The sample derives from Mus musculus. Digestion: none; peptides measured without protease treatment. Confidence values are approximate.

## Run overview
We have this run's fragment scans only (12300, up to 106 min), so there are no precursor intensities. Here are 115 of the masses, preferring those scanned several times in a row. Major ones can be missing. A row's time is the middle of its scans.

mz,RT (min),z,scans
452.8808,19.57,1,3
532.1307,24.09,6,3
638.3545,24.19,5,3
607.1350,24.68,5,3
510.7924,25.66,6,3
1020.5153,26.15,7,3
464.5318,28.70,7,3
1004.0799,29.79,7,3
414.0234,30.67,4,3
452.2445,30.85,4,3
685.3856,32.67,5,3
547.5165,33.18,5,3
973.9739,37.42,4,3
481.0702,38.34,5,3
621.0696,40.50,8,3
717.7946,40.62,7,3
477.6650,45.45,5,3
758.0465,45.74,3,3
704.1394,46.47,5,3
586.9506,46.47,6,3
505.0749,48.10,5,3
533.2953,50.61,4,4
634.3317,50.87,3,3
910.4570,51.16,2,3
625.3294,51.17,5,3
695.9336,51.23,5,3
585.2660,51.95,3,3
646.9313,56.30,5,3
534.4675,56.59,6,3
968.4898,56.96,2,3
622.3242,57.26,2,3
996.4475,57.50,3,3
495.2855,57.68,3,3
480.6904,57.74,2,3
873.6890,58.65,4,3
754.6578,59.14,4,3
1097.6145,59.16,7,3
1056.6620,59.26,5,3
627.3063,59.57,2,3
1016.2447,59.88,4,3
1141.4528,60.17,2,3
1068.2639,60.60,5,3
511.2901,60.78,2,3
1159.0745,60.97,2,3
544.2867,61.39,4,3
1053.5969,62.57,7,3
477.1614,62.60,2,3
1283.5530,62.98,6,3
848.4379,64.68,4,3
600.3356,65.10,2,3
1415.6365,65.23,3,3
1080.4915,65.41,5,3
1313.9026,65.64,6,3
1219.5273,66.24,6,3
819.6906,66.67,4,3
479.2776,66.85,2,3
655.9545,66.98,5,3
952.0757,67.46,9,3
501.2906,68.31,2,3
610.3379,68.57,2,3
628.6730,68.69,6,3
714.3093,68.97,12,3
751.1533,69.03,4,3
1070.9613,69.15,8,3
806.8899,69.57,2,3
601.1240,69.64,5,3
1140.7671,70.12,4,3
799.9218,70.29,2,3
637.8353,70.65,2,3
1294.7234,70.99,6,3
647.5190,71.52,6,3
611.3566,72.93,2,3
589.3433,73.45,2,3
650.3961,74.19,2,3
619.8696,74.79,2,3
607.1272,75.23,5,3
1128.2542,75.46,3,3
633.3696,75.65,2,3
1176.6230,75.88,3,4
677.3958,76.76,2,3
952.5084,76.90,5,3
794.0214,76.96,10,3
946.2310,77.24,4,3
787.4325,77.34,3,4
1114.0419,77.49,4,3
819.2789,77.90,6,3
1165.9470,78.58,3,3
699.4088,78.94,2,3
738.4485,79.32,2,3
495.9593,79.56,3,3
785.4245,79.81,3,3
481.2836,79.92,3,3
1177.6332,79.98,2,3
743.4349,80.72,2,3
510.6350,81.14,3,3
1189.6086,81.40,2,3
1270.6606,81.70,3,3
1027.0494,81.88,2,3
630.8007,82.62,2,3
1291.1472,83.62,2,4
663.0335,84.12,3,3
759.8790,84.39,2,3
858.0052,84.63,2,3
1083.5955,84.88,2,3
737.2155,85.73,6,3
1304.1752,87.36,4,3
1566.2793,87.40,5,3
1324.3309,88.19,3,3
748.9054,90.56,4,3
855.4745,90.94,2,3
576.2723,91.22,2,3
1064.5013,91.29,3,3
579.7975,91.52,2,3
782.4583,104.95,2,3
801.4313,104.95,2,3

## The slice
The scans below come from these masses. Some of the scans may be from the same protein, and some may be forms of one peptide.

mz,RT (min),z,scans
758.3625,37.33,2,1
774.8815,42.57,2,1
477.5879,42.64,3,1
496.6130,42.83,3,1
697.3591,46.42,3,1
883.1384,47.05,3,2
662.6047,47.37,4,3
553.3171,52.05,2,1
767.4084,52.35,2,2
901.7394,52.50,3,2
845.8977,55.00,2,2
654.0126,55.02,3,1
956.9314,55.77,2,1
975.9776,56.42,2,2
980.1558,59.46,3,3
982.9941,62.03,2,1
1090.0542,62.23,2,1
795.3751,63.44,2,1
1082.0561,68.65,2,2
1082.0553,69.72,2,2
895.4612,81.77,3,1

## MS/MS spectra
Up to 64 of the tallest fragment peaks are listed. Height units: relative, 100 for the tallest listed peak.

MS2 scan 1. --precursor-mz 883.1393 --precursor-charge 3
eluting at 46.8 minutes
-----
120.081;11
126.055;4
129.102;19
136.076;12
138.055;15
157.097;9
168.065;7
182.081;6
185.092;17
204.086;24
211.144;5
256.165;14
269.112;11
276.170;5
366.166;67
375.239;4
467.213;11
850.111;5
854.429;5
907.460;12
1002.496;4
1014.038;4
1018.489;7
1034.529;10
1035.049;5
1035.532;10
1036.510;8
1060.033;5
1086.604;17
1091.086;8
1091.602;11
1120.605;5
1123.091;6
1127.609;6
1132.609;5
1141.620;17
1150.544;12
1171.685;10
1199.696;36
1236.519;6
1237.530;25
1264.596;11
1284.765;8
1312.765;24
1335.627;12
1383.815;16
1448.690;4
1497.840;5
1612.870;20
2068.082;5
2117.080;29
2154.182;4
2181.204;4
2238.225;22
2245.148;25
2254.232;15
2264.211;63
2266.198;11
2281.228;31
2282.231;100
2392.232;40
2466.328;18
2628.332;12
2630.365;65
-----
ID: VGVFKNGRVEIIANDQGNRITPSY
ID confidence: 0.99
Protein: Endoplasmic reticulum chaperone BiP (Hspa5, P20029)
Ions assigned: imm F at 120.081, a2 at 129.102, imm Y at 136.076, b2 at 157.097, y1 at 182.081, int(PS) at 185.092, b3 at 256.165, y2 at 269.112, int(FK) at 276.170, y3 at 366.166, int(VFK) at 375.239, y4 at 467.213, y23^3+ at 850.111, y8 at 907.460, y9-NH3 at 1018.489, y9 at 1035.532, b10 at 1086.604, b20^2+ at 1091.086, y20^2+ at 1123.091, b21-H2O^2+ at 1132.609, b21^2+ at 1141.620, y10 at 1150.544, a11 at 1171.685, b11 at 1199.696, y11 at 1264.596, b12 at 1312.765, y12 at 1335.627, b13 at 1383.815, y13 at 1448.690, b14 at 1497.840, b15 at 1612.870, b19 at 2068.082, y19 at 2117.080, b20 at 2181.204, y20 at 2245.148, a21 at 2254.232, b21-H2O at 2264.211, b21 at 2282.231, y21 at 2392.232, b23 at 2466.328

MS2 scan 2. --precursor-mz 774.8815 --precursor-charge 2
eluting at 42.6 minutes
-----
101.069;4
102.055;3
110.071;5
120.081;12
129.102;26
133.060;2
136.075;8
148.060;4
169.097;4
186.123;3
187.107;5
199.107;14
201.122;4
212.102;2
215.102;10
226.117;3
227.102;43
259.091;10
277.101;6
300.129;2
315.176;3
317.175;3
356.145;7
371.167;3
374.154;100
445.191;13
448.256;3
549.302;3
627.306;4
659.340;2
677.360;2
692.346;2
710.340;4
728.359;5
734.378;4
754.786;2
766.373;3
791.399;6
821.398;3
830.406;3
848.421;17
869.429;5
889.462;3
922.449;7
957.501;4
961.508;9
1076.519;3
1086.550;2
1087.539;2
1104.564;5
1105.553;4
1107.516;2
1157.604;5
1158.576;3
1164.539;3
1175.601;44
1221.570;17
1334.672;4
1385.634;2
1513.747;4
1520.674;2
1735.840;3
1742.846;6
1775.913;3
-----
ID: VDIGGGQTKTFAPEE
ID confidence: 0.99
Protein: Endoplasmic reticulum chaperone BiP (Hspa5, P20029)
Ions assigned: imm Q at 101.069, imm E at 102.055, imm F at 120.081, y1 at 148.060, int(AP) at 169.097, a2 at 187.107, int(PE-CO) at 199.107, b2 at 215.102, int(PE) at 227.102, y2-H2O at 259.091, y2 at 277.101, int(GGGQ) at 300.129, y3-H2O at 356.145, y3 at 374.154, y4 at 445.191, int(KTFA) at 448.256, b7 at 627.306, b14-H2O^2+ at 692.346, b8-H2O at 710.340, b8 at 728.359, y7 at 821.398, y8 at 922.449, b10 at 957.501, b11-H2O at 1086.550, b11-NH3 at 1087.539, b11 at 1104.564, b12-NH3 at 1158.576, y11 at 1164.539, b12 at 1175.601, y12 at 1221.570

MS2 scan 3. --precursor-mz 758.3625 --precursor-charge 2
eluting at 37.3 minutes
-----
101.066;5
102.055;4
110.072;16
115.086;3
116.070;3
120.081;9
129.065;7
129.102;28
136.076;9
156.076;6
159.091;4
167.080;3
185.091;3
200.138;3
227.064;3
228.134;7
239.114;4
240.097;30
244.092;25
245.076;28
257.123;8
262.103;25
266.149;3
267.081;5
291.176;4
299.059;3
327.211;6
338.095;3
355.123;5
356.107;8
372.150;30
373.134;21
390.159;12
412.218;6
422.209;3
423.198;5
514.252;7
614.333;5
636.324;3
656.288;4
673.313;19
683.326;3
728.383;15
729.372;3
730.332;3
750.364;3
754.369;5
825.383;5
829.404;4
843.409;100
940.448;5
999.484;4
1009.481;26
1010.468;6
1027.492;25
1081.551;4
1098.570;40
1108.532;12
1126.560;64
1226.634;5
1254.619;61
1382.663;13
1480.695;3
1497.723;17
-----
ID: IGRTWNDPSVQQD
ID confidence: 0.99
Protein: Endoplasmic reticulum chaperone BiP (Hspa5, P20029)
Ions assigned: imm W at 159.091, int(PS-H2O) at 167.080, int(PS) at 185.091, int(VQ-CO) at 200.138, int(VQ) at 228.134, y2-H2O at 244.092, y2-NH3 at 245.076, int(QQ) at 257.123, y2 at 262.103, b3 at 327.211, y3-H2O at 372.150, y3-NH3 at 373.134, y3 at 390.159, int(PSVQ) at 412.218, b7^2+ at 422.209, b9^2+ at 514.252, b5 at 614.333, y6-NH3 at 656.288, y6 at 673.313, b12-NH3^2+ at 683.326, b6 at 728.383, b7 at 843.409, b8 at 940.448, b9-H2O at 1009.481, b9-NH3 at 1010.468, b9 at 1027.492, a10 at 1098.570, b10-H2O at 1108.532, b10 at 1126.560, b11 at 1254.619, b12 at 1382.663

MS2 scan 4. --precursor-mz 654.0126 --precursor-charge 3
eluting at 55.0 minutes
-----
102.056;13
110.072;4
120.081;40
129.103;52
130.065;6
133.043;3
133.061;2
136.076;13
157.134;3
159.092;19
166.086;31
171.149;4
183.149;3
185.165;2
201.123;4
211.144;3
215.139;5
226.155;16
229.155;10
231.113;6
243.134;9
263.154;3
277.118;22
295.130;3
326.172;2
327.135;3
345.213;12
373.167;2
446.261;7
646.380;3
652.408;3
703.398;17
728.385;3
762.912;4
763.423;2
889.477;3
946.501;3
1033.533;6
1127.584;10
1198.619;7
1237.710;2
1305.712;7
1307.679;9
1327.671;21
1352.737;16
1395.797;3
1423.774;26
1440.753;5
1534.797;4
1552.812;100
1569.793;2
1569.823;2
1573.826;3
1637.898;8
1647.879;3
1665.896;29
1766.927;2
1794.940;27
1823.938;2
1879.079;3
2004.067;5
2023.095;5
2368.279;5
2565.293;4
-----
ID: PKPINVRVTTMDAELEF
ID confidence: 0.85
Protein: Ezrin (Ezr, P26040) (or a close relative)
Ions assigned: imm E at 102.056, imm F at 120.081, y1 at 166.086, int(PI-CO) at 183.149, int(VT) at 201.123, int(PI) at 211.144, int(EL-CO) at 215.139, b2 at 226.155, int(EL) at 243.134, y2-H2O at 277.118, y2 at 295.130, b11 at 1237.710, b12 at 1352.737, b13 at 1423.774, b14-H2O at 1534.797, b14 at 1552.812, a15 at 1637.898, b15-H2O at 1647.879, b15 at 1665.896, b16 at 1794.940

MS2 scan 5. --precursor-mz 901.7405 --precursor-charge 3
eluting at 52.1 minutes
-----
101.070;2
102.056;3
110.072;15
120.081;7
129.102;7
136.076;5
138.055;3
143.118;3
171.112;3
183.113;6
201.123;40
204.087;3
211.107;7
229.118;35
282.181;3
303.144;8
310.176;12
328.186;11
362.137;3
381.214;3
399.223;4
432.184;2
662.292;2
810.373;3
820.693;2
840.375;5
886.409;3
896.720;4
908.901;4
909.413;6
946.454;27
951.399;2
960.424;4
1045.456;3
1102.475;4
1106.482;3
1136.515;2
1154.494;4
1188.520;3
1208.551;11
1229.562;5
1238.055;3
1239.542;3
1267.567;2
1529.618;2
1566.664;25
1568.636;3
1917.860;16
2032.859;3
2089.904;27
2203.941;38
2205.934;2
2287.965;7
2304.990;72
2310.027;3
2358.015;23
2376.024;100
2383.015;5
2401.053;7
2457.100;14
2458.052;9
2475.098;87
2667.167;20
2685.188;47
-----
ID: EVVATNGDTHLGGEDFDQRVMEHF
ID confidence: 0.99
Protein: Endoplasmic reticulum chaperone BiP (Hspa5, P20029)
Ions assigned: imm Q at 101.070, a1 at 102.056, imm H at 110.072, imm F at 120.081, int(VA-CO) at 143.118, int(VA) at 171.112, a2 at 201.123, b2-H2O at 211.107, b2 at 229.118, y2 at 303.144, b3-H2O at 310.176, b3 at 328.186, b4-H2O at 381.214, b4 at 399.223, y3 at 432.184, y5 at 662.292, y14^2+ at 840.375, y15^2+ at 908.901, y7 at 946.454, y18^2+ at 1045.456, y19^2+ at 1102.475, b21^2+ at 1136.515, y21^2+ at 1188.520, y9 at 1208.551, y22^2+ at 1238.055, y13 at 1566.664, y16 at 1917.860, y17 at 2032.859, y18 at 2089.904, y19 at 2203.941, y20-NH3 at 2287.965, y20 at 2304.990, y21-H2O at 2358.015, y21 at 2376.024, b22 at 2401.053, y22-H2O at 2457.100, y22-NH3 at 2458.052, y22 at 2475.098

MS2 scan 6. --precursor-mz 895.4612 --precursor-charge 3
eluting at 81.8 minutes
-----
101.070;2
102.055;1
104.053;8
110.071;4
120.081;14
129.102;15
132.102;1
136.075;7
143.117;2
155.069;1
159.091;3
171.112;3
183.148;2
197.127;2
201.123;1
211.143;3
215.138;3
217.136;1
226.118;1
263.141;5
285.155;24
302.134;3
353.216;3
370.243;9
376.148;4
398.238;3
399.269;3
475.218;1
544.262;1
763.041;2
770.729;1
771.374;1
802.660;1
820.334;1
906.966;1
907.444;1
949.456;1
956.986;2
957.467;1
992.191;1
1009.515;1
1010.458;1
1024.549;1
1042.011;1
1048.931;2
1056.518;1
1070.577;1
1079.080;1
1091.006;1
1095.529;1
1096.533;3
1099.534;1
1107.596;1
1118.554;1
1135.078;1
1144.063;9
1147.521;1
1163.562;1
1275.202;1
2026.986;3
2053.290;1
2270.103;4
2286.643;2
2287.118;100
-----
ID: LGNLPYDVTEDSIKDFFRGLNISA
ID confidence: 0.90
Protein: Eukaryotic translation initiation factor 4B (Eif4b, Q8BGD9)
Ions assigned: imm E at 102.055, imm F at 120.081, imm Y at 136.075, a2 at 143.117, b2 at 171.112, int(LP-CO) at 183.148, int(VT) at 201.123, int(LP) at 211.143, b3 at 285.155, a4 at 370.243, int(PYD) at 376.148, b4 at 398.238, int(PYDV) at 475.218, y16^2+ at 906.966, y9 at 1024.549, y19^2+ at 1095.529, y20^2+ at 1144.063, y18 at 2026.986, y20-NH3 at 2270.103, y20 at 2287.118

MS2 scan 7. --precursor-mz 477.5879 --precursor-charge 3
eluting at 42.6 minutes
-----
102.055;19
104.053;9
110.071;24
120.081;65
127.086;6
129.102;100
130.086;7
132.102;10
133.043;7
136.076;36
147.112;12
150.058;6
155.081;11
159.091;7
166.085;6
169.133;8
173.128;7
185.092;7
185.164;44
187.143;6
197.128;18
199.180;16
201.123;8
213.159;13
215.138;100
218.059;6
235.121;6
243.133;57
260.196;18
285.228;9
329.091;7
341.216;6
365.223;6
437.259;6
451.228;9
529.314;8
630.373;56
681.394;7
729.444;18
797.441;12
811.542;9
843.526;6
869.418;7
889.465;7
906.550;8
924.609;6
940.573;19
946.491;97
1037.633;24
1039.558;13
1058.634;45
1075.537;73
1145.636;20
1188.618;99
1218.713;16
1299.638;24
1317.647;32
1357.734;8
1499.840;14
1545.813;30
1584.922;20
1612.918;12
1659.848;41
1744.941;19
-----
ID: LELEGC[Carbamidomethyl]VPRKVM
ID confidence: 0.99
Protein: Protein FAM3D (Fam3d, P97805)
Ions assigned: imm E at 102.055, imm M at 104.053, imm C(cam) at 133.043, y1 at 150.058, int(VP-CO) at 169.133, int(VP) at 197.128, a2 at 215.138, int(GC[Carbamidomethyl]) at 218.059, b2 at 243.133, y6^2+ at 365.223, y5 at 630.373, y6 at 729.444, y7 at 889.465, y8 at 946.491, y9 at 1075.537, y10 at 1188.618, y11-H2O at 1299.638, y11 at 1317.647

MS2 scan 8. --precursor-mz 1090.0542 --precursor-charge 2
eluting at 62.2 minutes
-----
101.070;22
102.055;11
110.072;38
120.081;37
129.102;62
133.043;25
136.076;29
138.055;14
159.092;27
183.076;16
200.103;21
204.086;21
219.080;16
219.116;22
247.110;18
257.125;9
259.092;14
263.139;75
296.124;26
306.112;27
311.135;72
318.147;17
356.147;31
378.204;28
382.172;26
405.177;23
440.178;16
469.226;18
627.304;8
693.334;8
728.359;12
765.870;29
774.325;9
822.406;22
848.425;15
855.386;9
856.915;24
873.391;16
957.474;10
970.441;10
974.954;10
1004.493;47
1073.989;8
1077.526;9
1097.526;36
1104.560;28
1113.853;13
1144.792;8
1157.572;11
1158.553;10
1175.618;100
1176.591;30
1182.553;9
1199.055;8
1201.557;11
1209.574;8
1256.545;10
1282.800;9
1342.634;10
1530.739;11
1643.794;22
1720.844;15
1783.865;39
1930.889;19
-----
Compared with scan 2, this peptide measures about 630.35 Da heavier. The peaks in common include scan 2's b7, b8, b11 and b12. Moved by the same mass: that scan's y3 to 1004.493 (y9 here).
ID: VDIGGGQTKTFAPEEISAM[Oxidation]VL
ID confidence: 0.90
Protein: Endoplasmic reticulum chaperone BiP (Hspa5, P20029)
Ions assigned: imm Q at 101.070, imm E at 102.055, imm F at 120.081, int(SAM[Oxidation]) at 306.112, int(AM[Oxidation]V) at 318.147, y3 at 378.204, int(SAM[Oxidation]V) at 405.177, int(PEEI) at 469.226, b7 at 627.304, b8 at 728.359, b15^2+ at 765.870, b16^2+ at 822.406, b17-H2O^2+ at 856.915, b19^2+ at 974.954, y9 at 1004.493, b11 at 1104.560, b12-H2O at 1157.572, b12-NH3 at 1158.553, b12 at 1175.618, b15 at 1530.739, b16 at 1643.794, y16-NH3 at 1720.844, b18-H2O at 1783.865, b19-H2O at 1930.889

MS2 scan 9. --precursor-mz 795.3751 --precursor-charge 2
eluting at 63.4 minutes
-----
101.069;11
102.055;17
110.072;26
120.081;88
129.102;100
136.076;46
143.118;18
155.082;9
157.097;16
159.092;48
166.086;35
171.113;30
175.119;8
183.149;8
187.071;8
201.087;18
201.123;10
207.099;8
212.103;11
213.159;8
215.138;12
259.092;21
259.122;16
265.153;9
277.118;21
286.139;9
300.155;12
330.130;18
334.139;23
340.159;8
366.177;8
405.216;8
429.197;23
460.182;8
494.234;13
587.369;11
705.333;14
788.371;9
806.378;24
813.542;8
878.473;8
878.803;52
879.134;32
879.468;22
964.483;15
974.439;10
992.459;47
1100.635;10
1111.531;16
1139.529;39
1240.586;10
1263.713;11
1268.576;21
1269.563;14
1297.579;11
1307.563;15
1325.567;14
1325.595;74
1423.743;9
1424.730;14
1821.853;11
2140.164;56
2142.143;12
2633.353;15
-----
ID: YREQQTWFEGVF
ID confidence: 0.99
Protein: Ectonucleoside triphosphate diphosphohydrolase 5 (Entpd5, Q9WUZ9)
Ions assigned: imm E at 102.055, imm F at 120.081, imm Y at 136.076, imm W at 159.092, y1 at 166.086, y2 at 265.153, int(EGV) at 286.139, int(FEG) at 334.139, b5 at 705.333, b6-H2O at 788.371, b6 at 806.378, b7-H2O at 974.439, b7 at 992.459, a8 at 1111.531, b8 at 1139.529, b9 at 1268.576, b10-H2O at 1307.563, b10 at 1325.595

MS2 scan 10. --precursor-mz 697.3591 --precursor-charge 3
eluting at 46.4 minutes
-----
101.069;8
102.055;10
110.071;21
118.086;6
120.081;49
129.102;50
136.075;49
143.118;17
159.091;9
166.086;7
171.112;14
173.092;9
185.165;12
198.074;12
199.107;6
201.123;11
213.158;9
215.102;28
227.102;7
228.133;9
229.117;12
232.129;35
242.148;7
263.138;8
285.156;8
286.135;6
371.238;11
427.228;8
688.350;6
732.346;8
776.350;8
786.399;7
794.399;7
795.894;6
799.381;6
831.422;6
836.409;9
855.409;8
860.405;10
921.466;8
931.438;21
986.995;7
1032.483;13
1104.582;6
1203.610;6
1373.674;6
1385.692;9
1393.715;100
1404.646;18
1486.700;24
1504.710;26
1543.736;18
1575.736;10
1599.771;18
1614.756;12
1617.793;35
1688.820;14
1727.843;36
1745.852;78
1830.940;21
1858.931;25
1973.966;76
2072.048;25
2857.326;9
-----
ID: FNDAQRQATKDAGTIAGLNV
ID confidence: 0.99
Protein: Endoplasmic reticulum chaperone BiP (Hspa5, P20029)
Ions assigned: imm Q at 101.069, y1 at 118.086, imm F at 120.081, y2-NH3 at 215.102, y2 at 232.129, int(IAG) at 242.148, int(GLN) at 285.156, b6 at 732.346, b16-NH3^2+ at 836.409, b7 at 860.405, b18-NH3^2+ at 921.466, b8 at 931.438, b19^2+ at 986.995, b9 at 1032.483, b14-H2O at 1486.700, b14 at 1504.710, b15-H2O at 1599.771, b15 at 1617.793, b16 at 1688.820, b17-H2O at 1727.843, b17 at 1745.852, a18 at 1830.940, b18 at 1858.931

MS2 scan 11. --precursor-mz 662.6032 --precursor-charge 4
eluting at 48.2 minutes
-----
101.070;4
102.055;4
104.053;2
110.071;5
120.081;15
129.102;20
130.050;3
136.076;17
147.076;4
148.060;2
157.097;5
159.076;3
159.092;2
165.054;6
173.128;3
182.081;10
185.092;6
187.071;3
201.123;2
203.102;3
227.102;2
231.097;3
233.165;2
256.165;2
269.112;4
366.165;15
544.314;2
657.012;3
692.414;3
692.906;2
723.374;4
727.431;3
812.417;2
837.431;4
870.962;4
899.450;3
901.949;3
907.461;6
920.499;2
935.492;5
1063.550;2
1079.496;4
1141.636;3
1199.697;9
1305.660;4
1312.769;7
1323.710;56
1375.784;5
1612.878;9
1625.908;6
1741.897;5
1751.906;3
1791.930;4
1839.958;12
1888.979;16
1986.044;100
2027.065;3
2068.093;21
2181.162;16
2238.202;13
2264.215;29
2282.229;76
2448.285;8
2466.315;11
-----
Same neutral mass as scan 1, at another charge. Shared peaks include that scan's b15, b19, b21, b23, y1, y2, y3 and y8.
ID: VGVFKNGRVEIIANDQGNRITPSY
ID confidence: 0.99
Protein: Endoplasmic reticulum chaperone BiP (Hspa5, P20029)
Ions assigned: imm Q at 101.070, imm E at 102.055, imm F at 120.081, a2 at 129.102, imm Y at 136.076, b2 at 157.097, y1 at 182.081, int(PS) at 185.092, b3 at 256.165, y2 at 269.112, y3 at 366.165, b13^2+ at 692.414, y8 at 907.461, b11 at 1199.697, b12 at 1312.769, b15 at 1612.878, b19 at 2068.093, b21-H2O at 2264.215, b21 at 2282.229, b23-H2O at 2448.285, b23 at 2466.315

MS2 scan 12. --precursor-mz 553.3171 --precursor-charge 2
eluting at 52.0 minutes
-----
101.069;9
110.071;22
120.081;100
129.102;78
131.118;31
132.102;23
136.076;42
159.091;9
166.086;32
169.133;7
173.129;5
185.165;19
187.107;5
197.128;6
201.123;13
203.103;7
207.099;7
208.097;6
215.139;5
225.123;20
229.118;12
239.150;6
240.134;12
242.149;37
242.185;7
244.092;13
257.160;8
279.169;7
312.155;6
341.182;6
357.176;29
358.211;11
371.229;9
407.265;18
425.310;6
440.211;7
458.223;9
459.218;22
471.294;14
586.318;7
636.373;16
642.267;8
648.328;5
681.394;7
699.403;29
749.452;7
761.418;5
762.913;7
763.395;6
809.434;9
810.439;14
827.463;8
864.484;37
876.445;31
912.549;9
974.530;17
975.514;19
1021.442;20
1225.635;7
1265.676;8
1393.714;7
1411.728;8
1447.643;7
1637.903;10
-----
ID: IQDITQKLF
ID confidence: 0.95
Protein: Ezrin (Ezr, P26040)
Ions assigned: imm Q at 101.069, imm F at 120.081, y1 at 166.086, b2-NH3 at 225.123, b2 at 242.149, y2 at 279.169, b3 at 357.176, y3 at 407.265, int(QDIT) at 458.223, int(ITQK) at 471.294, y5 at 636.373, y6 at 749.452, b7-NH3 at 810.439, b7 at 827.463, y7 at 864.484, y8-H2O at 974.530, y8-NH3 at 975.514

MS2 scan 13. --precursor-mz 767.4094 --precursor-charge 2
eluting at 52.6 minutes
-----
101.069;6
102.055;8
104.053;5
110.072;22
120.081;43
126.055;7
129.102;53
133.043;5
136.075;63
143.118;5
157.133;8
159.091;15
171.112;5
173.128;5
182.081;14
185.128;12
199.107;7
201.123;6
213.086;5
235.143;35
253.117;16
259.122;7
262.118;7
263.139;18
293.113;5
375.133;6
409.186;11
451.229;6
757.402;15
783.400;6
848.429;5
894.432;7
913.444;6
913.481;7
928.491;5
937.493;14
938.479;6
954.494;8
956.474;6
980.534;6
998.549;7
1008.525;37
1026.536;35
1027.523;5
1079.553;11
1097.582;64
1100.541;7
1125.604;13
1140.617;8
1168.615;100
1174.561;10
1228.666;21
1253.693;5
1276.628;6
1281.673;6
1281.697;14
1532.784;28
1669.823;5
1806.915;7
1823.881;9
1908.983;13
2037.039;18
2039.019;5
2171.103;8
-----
ID: MRIINEPTAAAIAY
ID confidence: 0.90
Protein: Endoplasmic reticulum chaperone BiP (Hspa5, P20029)
Ions assigned: imm E at 102.055, imm M at 104.053, imm Y at 136.075, int(AI-CO) at 157.133, int(PT-CO) at 171.112, y1 at 182.081, int(AI) at 185.128, int(PT) at 199.107, y2 at 253.117, b6 at 757.402, b8-H2O at 937.493, b8-NH3 at 938.479, a9 at 998.549, b9-H2O at 1008.525, b9 at 1026.536, b10-H2O at 1079.553, b10 at 1097.582, a11 at 1140.617, b11 at 1168.615, y12-H2O at 1228.666, b12 at 1281.697

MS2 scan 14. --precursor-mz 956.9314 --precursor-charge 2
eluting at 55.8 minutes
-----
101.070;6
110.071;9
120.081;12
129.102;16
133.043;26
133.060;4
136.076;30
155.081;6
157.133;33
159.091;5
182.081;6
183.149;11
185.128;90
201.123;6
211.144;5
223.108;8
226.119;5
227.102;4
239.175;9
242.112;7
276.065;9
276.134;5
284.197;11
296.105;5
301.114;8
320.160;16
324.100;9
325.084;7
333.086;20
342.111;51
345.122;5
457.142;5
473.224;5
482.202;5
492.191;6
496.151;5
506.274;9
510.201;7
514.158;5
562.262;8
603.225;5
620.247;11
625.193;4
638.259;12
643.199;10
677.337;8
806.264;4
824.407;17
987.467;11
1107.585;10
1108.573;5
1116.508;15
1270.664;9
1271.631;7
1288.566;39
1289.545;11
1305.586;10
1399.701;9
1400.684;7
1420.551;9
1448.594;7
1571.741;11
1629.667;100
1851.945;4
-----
ID: ALVPLSAHGNFYEGDC[Carbamidomethyl]Y
ID confidence: 0.99
Protein: Advillin (Avil, O88398)
Ions assigned: imm H at 110.071, imm F at 120.081, imm C(cam) at 133.043, imm Y at 136.076, a2 at 157.133, y1 at 182.081, int(PL-CO) at 183.149, b2 at 185.128, int(LS) at 201.123, int(PL) at 211.144, int(DC[Carbamidomethyl]) at 276.065, b3 at 284.197, y2-H2O at 324.100, int(GDC[Carbamidomethyl]) at 333.086, y2 at 342.111, y3 at 457.142, int(GNFY) at 482.202, y4-H2O at 496.151, int(PLSAH) at 506.274, y4 at 514.158, y5-H2O at 625.193, y5 at 643.199, y6 at 806.264, b11 at 1107.585, b12 at 1270.664, b13 at 1399.701, b15 at 1571.741, y14 at 1629.667

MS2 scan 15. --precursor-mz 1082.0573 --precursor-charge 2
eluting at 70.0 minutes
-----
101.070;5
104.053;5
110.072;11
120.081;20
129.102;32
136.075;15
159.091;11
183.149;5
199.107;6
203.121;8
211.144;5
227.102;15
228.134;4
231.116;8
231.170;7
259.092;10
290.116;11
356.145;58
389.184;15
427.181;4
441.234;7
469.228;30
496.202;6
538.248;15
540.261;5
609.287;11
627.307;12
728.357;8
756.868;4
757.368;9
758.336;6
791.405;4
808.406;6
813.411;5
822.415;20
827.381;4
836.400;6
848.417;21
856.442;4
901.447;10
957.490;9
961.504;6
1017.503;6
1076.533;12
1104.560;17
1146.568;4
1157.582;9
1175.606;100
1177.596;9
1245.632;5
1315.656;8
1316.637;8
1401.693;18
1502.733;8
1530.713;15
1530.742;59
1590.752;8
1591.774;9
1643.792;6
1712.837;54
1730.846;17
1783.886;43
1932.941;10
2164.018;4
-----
Against scan 8, this peptide measures about 15.99 Da lighter. The peaks in common include that scan's b7, b8, b11, b12, b15 and b16^2+.
ID: VDIGGGQTKTFAPEEISAMVL
ID confidence: 0.99
Protein: Endoplasmic reticulum chaperone BiP (Hspa5, P20029)
Ions assigned: imm Q at 101.070, imm M at 104.053, imm F at 120.081, int(PE-CO) at 199.107, int(MV-CO) at 203.121, int(PE) at 227.102, int(IGG) at 228.134, int(MV) at 231.116, y2 at 231.170, int(EE) at 259.092, int(SAM) at 290.116, int(PEE) at 356.145, int(SAMV) at 389.184, int(APEE) at 427.181, int(PEEI) at 469.228, b7-H2O at 609.287, b7 at 627.307, b8 at 728.357, b15-H2O^2+ at 756.868, b15-NH3^2+ at 757.368, b16-H2O^2+ at 813.411, b16^2+ at 822.415, b9 at 856.442, b18^2+ at 901.447, b10 at 957.490, b11 at 1104.560, b12-H2O at 1157.582, b12 at 1175.606, b14 at 1401.693, a15 at 1502.733, b15 at 1530.742, b17-H2O at 1712.837, b17 at 1730.846, b18-H2O at 1783.886, b19 at 1932.941

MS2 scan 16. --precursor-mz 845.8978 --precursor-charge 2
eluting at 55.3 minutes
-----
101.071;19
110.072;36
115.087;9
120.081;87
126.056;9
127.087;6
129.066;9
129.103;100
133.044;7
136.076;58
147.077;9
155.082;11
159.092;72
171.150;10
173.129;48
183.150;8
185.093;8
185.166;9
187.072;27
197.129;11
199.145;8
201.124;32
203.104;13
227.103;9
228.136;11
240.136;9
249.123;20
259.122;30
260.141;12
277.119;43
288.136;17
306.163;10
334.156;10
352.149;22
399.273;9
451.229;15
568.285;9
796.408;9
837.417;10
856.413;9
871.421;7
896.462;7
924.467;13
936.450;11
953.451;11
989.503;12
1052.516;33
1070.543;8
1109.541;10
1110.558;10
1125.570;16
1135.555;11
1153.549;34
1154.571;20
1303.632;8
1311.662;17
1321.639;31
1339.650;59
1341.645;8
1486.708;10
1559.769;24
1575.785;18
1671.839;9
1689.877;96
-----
ID: TVFYREQQTWFEG
ID confidence: 0.99
Protein: Ectonucleoside triphosphate diphosphohydrolase 5 (Entpd5, Q9WUZ9)
Ions assigned: imm Q at 101.071, imm F at 120.081, imm Y at 136.076, imm W at 159.092, a2 at 173.129, y2-H2O at 187.072, b2 at 201.124, int(FE-CO) at 249.123, int(TW-CO) at 260.141, int(FE) at 277.119, int(TW) at 288.136, int(WF-CO) at 306.163, int(WF) at 334.156, y3 at 352.149, b9-H2O^2+ at 568.285, b6 at 796.408, a7 at 896.462, b7 at 924.467, b8 at 1052.516, a9 at 1125.570, b9-H2O at 1135.555, b9 at 1153.549, b10-H2O at 1321.639, b10 at 1339.650, b11 at 1486.708

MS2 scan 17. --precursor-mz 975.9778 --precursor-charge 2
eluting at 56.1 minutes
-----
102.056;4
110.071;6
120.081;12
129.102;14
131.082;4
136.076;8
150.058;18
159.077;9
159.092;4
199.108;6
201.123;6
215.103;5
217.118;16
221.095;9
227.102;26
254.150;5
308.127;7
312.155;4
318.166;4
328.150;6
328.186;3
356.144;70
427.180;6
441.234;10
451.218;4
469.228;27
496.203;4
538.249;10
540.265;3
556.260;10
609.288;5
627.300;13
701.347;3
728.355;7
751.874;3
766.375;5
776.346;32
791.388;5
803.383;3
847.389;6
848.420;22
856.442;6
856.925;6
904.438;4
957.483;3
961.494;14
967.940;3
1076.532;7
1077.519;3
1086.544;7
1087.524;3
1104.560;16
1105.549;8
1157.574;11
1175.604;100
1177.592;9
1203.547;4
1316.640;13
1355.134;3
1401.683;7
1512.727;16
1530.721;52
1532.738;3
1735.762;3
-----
Relative to scan 15, this peptide measures about 212.16 Da lighter. Recurring here: that scan's b7, b8, b9, b10, b11, b12, b14 and b15.
ID: VDIGGGQTKTFAPEEISAM
ID confidence: 0.99
Protein: Endoplasmic reticulum chaperone BiP (Hspa5, P20029)
Ions assigned: imm E at 102.056, imm F at 120.081, int(SA-CO) at 131.082, y1 at 150.058, int(SA) at 159.077, int(PE-CO) at 199.108, int(IS) at 201.123, b2 at 215.103, y2 at 221.095, int(PE) at 227.102, y3 at 308.127, b3 at 328.186, int(PEE) at 356.144, int(APEE) at 427.180, int(PEEI) at 469.228, int(PEEIS) at 556.260, b7-H2O at 609.288, b7 at 627.300, b14^2+ at 701.347, b8 at 728.355, y7 at 776.346, y16-H2O^2+ at 803.383, y8 at 847.389, b9 at 856.442, b17-H2O^2+ at 856.925, b10 at 957.483, b11-H2O at 1086.544, b11-NH3 at 1087.524, b11 at 1104.560, b12-H2O at 1157.574, b12 at 1175.604, b14 at 1401.683, b15-H2O at 1512.727, b15 at 1530.721

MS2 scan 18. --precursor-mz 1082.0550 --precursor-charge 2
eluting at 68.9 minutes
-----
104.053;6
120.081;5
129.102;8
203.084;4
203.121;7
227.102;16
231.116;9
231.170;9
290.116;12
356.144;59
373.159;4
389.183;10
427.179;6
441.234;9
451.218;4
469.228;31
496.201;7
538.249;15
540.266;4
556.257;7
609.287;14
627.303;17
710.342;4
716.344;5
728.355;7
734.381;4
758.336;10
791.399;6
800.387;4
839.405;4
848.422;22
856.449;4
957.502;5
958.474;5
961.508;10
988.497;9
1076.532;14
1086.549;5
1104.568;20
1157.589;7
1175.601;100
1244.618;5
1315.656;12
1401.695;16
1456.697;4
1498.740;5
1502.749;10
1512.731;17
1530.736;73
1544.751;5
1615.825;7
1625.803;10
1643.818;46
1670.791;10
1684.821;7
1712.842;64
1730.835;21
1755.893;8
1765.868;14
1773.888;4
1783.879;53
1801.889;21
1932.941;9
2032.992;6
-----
Same precursor as scan 15. The peaks in common include scan 15's b9, b10, b11, b12, b14, b15, b19 and y2.
ID: VDIGGGQTKTFAPEEISAMVL
ID confidence: 0.99
Protein: Endoplasmic reticulum chaperone BiP (Hspa5, P20029)
Ions assigned: imm M at 104.053, imm F at 120.081, int(AM) at 203.084, int(MV-CO) at 203.121, int(PE) at 227.102, int(MV) at 231.116, y2 at 231.170, int(SAM) at 290.116, int(PEE) at 356.144, int(SAMV) at 389.183, int(APEE) at 427.179, int(PEEI) at 469.228, int(PEEIS) at 556.257, b7 at 627.303, b8-H2O at 710.342, b8 at 728.355, b9 at 856.449, b10 at 957.502, y9 at 988.497, b11-H2O at 1086.549, b11 at 1104.568, b12-H2O at 1157.589, b12 at 1175.601, b14 at 1401.695, a15 at 1502.749, b15-H2O at 1512.731, b15 at 1530.736, a16 at 1615.825, b16-H2O at 1625.803, b16 at 1643.818, b17-H2O at 1712.842, a18 at 1773.888, b18-H2O at 1783.879, b18 at 1801.889, b19 at 1932.941

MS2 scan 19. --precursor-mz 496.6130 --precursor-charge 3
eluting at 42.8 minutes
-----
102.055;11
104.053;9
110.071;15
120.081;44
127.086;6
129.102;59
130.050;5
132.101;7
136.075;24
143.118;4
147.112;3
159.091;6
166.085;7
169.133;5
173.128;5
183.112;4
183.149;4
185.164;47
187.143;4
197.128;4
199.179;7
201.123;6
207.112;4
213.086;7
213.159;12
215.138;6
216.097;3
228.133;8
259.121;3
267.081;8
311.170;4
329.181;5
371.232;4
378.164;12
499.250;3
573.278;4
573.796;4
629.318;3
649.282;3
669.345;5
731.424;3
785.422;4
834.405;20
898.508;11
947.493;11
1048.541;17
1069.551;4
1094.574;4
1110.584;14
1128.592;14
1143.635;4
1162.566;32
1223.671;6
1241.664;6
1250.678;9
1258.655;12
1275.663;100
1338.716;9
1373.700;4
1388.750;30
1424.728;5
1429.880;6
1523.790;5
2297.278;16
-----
ID: VIINTLGKRDPDF
ID confidence: 0.99
Protein: Polymeric immunoglobulin receptor (Pigr, O70570)
Ions assigned: imm F at 120.081, y1 at 166.085, a2 at 185.164, int(TL-CO) at 187.143, int(TL-H2O) at 197.128, int(DP) at 213.086, b2 at 213.159, int(TL) at 215.138, int(NT) at 216.097, int(IN) at 228.133, int(INT-H2O) at 311.170, int(INT) at 329.181, y3 at 378.164, y10-NH3^2+ at 573.278, y7 at 834.405, y8 at 947.493, y9 at 1048.541, y10 at 1162.566, y11 at 1275.663, y12 at 1388.750

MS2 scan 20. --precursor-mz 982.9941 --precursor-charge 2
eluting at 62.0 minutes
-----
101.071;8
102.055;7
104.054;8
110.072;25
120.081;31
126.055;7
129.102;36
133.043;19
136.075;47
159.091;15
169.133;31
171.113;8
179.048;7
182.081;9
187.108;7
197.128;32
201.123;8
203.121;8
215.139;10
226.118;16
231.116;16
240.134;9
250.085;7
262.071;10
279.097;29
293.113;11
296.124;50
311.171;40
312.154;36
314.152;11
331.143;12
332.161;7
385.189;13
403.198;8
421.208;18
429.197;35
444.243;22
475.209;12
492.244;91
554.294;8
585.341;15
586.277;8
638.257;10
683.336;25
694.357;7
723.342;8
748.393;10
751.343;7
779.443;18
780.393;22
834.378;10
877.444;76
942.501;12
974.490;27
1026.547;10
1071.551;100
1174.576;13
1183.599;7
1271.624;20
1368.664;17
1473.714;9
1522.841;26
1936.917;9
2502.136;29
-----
ID: VMTAPPPPPPPVYEPVNY
ID confidence: 0.99
Protein: Ezrin (Ezr, P26040)
Ions assigned: imm E at 102.055, imm M at 104.054, imm Y at 136.075, y1 at 182.081, a2 at 203.121, b2 at 231.116, y2-NH3 at 279.097, y2 at 296.124, int(PVN) at 311.171, b3-H2O at 314.152, b3 at 332.161, b4-H2O at 385.189, b4 at 403.198, y4-NH3 at 475.209, y4 at 492.244, int(PPPVY) at 554.294, int(PPPPPV) at 585.341, int(PPPVYE) at 683.336, b7 at 694.357, precursor-NH3^2+ at 974.490, y10 at 1174.576, y11 at 1271.624, y12 at 1368.664

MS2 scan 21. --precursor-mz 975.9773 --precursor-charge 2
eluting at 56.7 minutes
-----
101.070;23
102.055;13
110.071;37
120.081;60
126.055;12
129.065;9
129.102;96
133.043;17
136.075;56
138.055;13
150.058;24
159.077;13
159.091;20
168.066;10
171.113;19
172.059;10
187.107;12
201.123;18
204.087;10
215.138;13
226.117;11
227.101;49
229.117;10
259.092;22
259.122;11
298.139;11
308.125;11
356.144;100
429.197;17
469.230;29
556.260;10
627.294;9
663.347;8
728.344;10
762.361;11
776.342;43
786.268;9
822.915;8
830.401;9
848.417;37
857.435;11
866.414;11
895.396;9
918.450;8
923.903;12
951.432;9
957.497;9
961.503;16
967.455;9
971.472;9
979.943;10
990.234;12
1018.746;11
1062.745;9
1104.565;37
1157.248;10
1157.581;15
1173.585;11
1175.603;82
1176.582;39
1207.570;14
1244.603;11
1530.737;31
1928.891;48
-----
The same precursor as scan 17. Recurring here: that scan's b10, b11, b12, b15, y1, y3 and y7.
ID: VDIGGGQTKTFAPEEISAM
ID confidence: 0.90
Protein: Endoplasmic reticulum chaperone BiP (Hspa5, P20029)
Ions assigned: imm Q at 101.070, imm E at 102.055, imm F at 120.081, y1 at 150.058, a2 at 187.107, int(APE) at 298.139, y3 at 308.125, int(PEE) at 356.144, int(PEEI) at 469.230, int(PEEIS) at 556.260, int(PEEISA) at 627.294, y7 at 776.342, b10 at 957.497, precursor-NH3^2+ at 967.455, b11 at 1104.565, b12-H2O at 1157.581, b12 at 1175.603, b15 at 1530.737

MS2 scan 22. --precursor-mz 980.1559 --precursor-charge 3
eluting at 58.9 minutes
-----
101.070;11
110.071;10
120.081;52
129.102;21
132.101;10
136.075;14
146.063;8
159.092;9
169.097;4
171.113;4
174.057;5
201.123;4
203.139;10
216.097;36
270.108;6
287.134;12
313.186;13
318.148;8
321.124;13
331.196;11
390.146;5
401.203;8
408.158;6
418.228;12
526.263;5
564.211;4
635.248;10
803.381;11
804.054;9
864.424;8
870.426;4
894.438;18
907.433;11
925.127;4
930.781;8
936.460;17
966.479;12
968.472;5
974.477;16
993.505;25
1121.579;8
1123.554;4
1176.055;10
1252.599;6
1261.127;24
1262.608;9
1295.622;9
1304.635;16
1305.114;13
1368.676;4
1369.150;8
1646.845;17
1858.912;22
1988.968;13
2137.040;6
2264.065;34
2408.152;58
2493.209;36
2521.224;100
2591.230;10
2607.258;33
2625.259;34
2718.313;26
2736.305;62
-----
ID: no peptide assigned

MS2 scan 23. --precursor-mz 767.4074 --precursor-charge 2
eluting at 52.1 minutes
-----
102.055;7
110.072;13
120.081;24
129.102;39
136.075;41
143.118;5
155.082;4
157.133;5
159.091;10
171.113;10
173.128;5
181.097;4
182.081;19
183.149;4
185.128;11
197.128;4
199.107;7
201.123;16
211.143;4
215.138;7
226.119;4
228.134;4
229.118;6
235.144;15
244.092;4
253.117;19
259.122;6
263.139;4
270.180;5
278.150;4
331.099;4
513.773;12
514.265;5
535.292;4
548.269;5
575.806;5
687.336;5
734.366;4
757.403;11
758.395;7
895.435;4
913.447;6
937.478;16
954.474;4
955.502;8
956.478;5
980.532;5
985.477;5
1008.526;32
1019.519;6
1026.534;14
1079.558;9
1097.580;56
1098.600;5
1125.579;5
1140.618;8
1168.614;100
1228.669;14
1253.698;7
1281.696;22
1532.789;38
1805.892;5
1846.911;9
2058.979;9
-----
The same precursor as scan 13. Shared peaks include scan 13's b6, b9, b10, b11, b12, y1 and y2.
ID: MRIINEPTAAAIAY
ID confidence: 0.99
Protein: Endoplasmic reticulum chaperone BiP (Hspa5, P20029)
Ions assigned: imm E at 102.055, imm Y at 136.075, int(AI-CO) at 157.133, int(PT-CO) at 171.113, int(PT-H2O) at 181.097, y1 at 182.081, int(AI) at 185.128, int(PT) at 199.107, int(IN) at 228.134, int(NE) at 244.092, y2 at 253.117, b9^2+ at 513.773, b11-H2O^2+ at 575.806, b6 at 757.403, b8 at 955.502, b9-H2O at 1008.526, b9 at 1026.534, b10-H2O at 1079.558, b10 at 1097.580, a11 at 1140.618, b11 at 1168.614, a12 at 1253.698, b12 at 1281.696

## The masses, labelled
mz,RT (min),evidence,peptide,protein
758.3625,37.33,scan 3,IGRTWNDPSVQQD,Hspa5
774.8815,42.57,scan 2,VDIGGGQTKTFAPEE,Hspa5
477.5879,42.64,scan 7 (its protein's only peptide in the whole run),LELEGC[Carbamidomethyl]VPRKVM,Fam3d (rests on one peptide)
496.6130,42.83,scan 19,VIINTLGKRDPDF,Pigr
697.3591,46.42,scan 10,FNDAQRQATKDAGTIAGLNV,Hspa5
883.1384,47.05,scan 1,VGVFKNGRVEIIANDQGNRITPSY,Hspa5
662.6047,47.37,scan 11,VGVFKNGRVEIIANDQGNRITPSY,Hspa5
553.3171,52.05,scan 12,IQDITQKLF,Ezr
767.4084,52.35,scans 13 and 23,MRIINEPTAAAIAY,Hspa5
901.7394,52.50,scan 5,EVVATNGDTHLGGEDFDQRVMEHF,Hspa5
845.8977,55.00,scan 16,TVFYREQQTWFEG,Entpd5
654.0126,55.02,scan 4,PKPINVRVTTMDAELEF,Ezr (or a close relative)
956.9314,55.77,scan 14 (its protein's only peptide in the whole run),ALVPLSAHGNFYEGDC[Carbamidomethyl]Y,Avil (rests on one peptide)
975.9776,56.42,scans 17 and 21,VDIGGGQTKTFAPEEISAM,Hspa5
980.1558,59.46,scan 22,unlabelled,-
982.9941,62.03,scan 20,VMTAPPPPPPPVYEPVNY,Ezr
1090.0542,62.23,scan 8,VDIGGGQTKTFAPEEISAM[Oxidation]VL,Hspa5
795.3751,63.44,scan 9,YREQQTWFEGVF,Entpd5
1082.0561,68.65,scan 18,VDIGGGQTKTFAPEEISAMVL,Hspa5
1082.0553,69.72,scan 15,VDIGGGQTKTFAPEEISAMVL,Hspa5
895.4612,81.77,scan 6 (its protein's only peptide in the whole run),LGNLPYDVTEDSIKDFFRGLNISA,Eif4b (rests on one peptide)

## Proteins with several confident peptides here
- Scans 1, 2, 3, 5, 8, 10, 11, 13, 15, 17, 18, 21 and 23: 8 peptides of Endoplasmic reticulum chaperone BiP (Hspa5, P20029). These scans cover residues 43-66, 100-112, 131-151, 177-210 and 244-267 of its 655 residues.
- Scans 4, 12 and 20: 3 peptides of Ezrin (Ezr, P26040). These scans cover residues 2-18, 94-102 and 466-483 of its 586 residues. 1 of the peptides could also come from a close relative.
- Scans 9 and 16: 2 peptides of Ectonucleoside triphosphate diphosphohydrolase 5 (Entpd5, Q9WUZ9). These scans cover residues 19-33 of its 427 residues.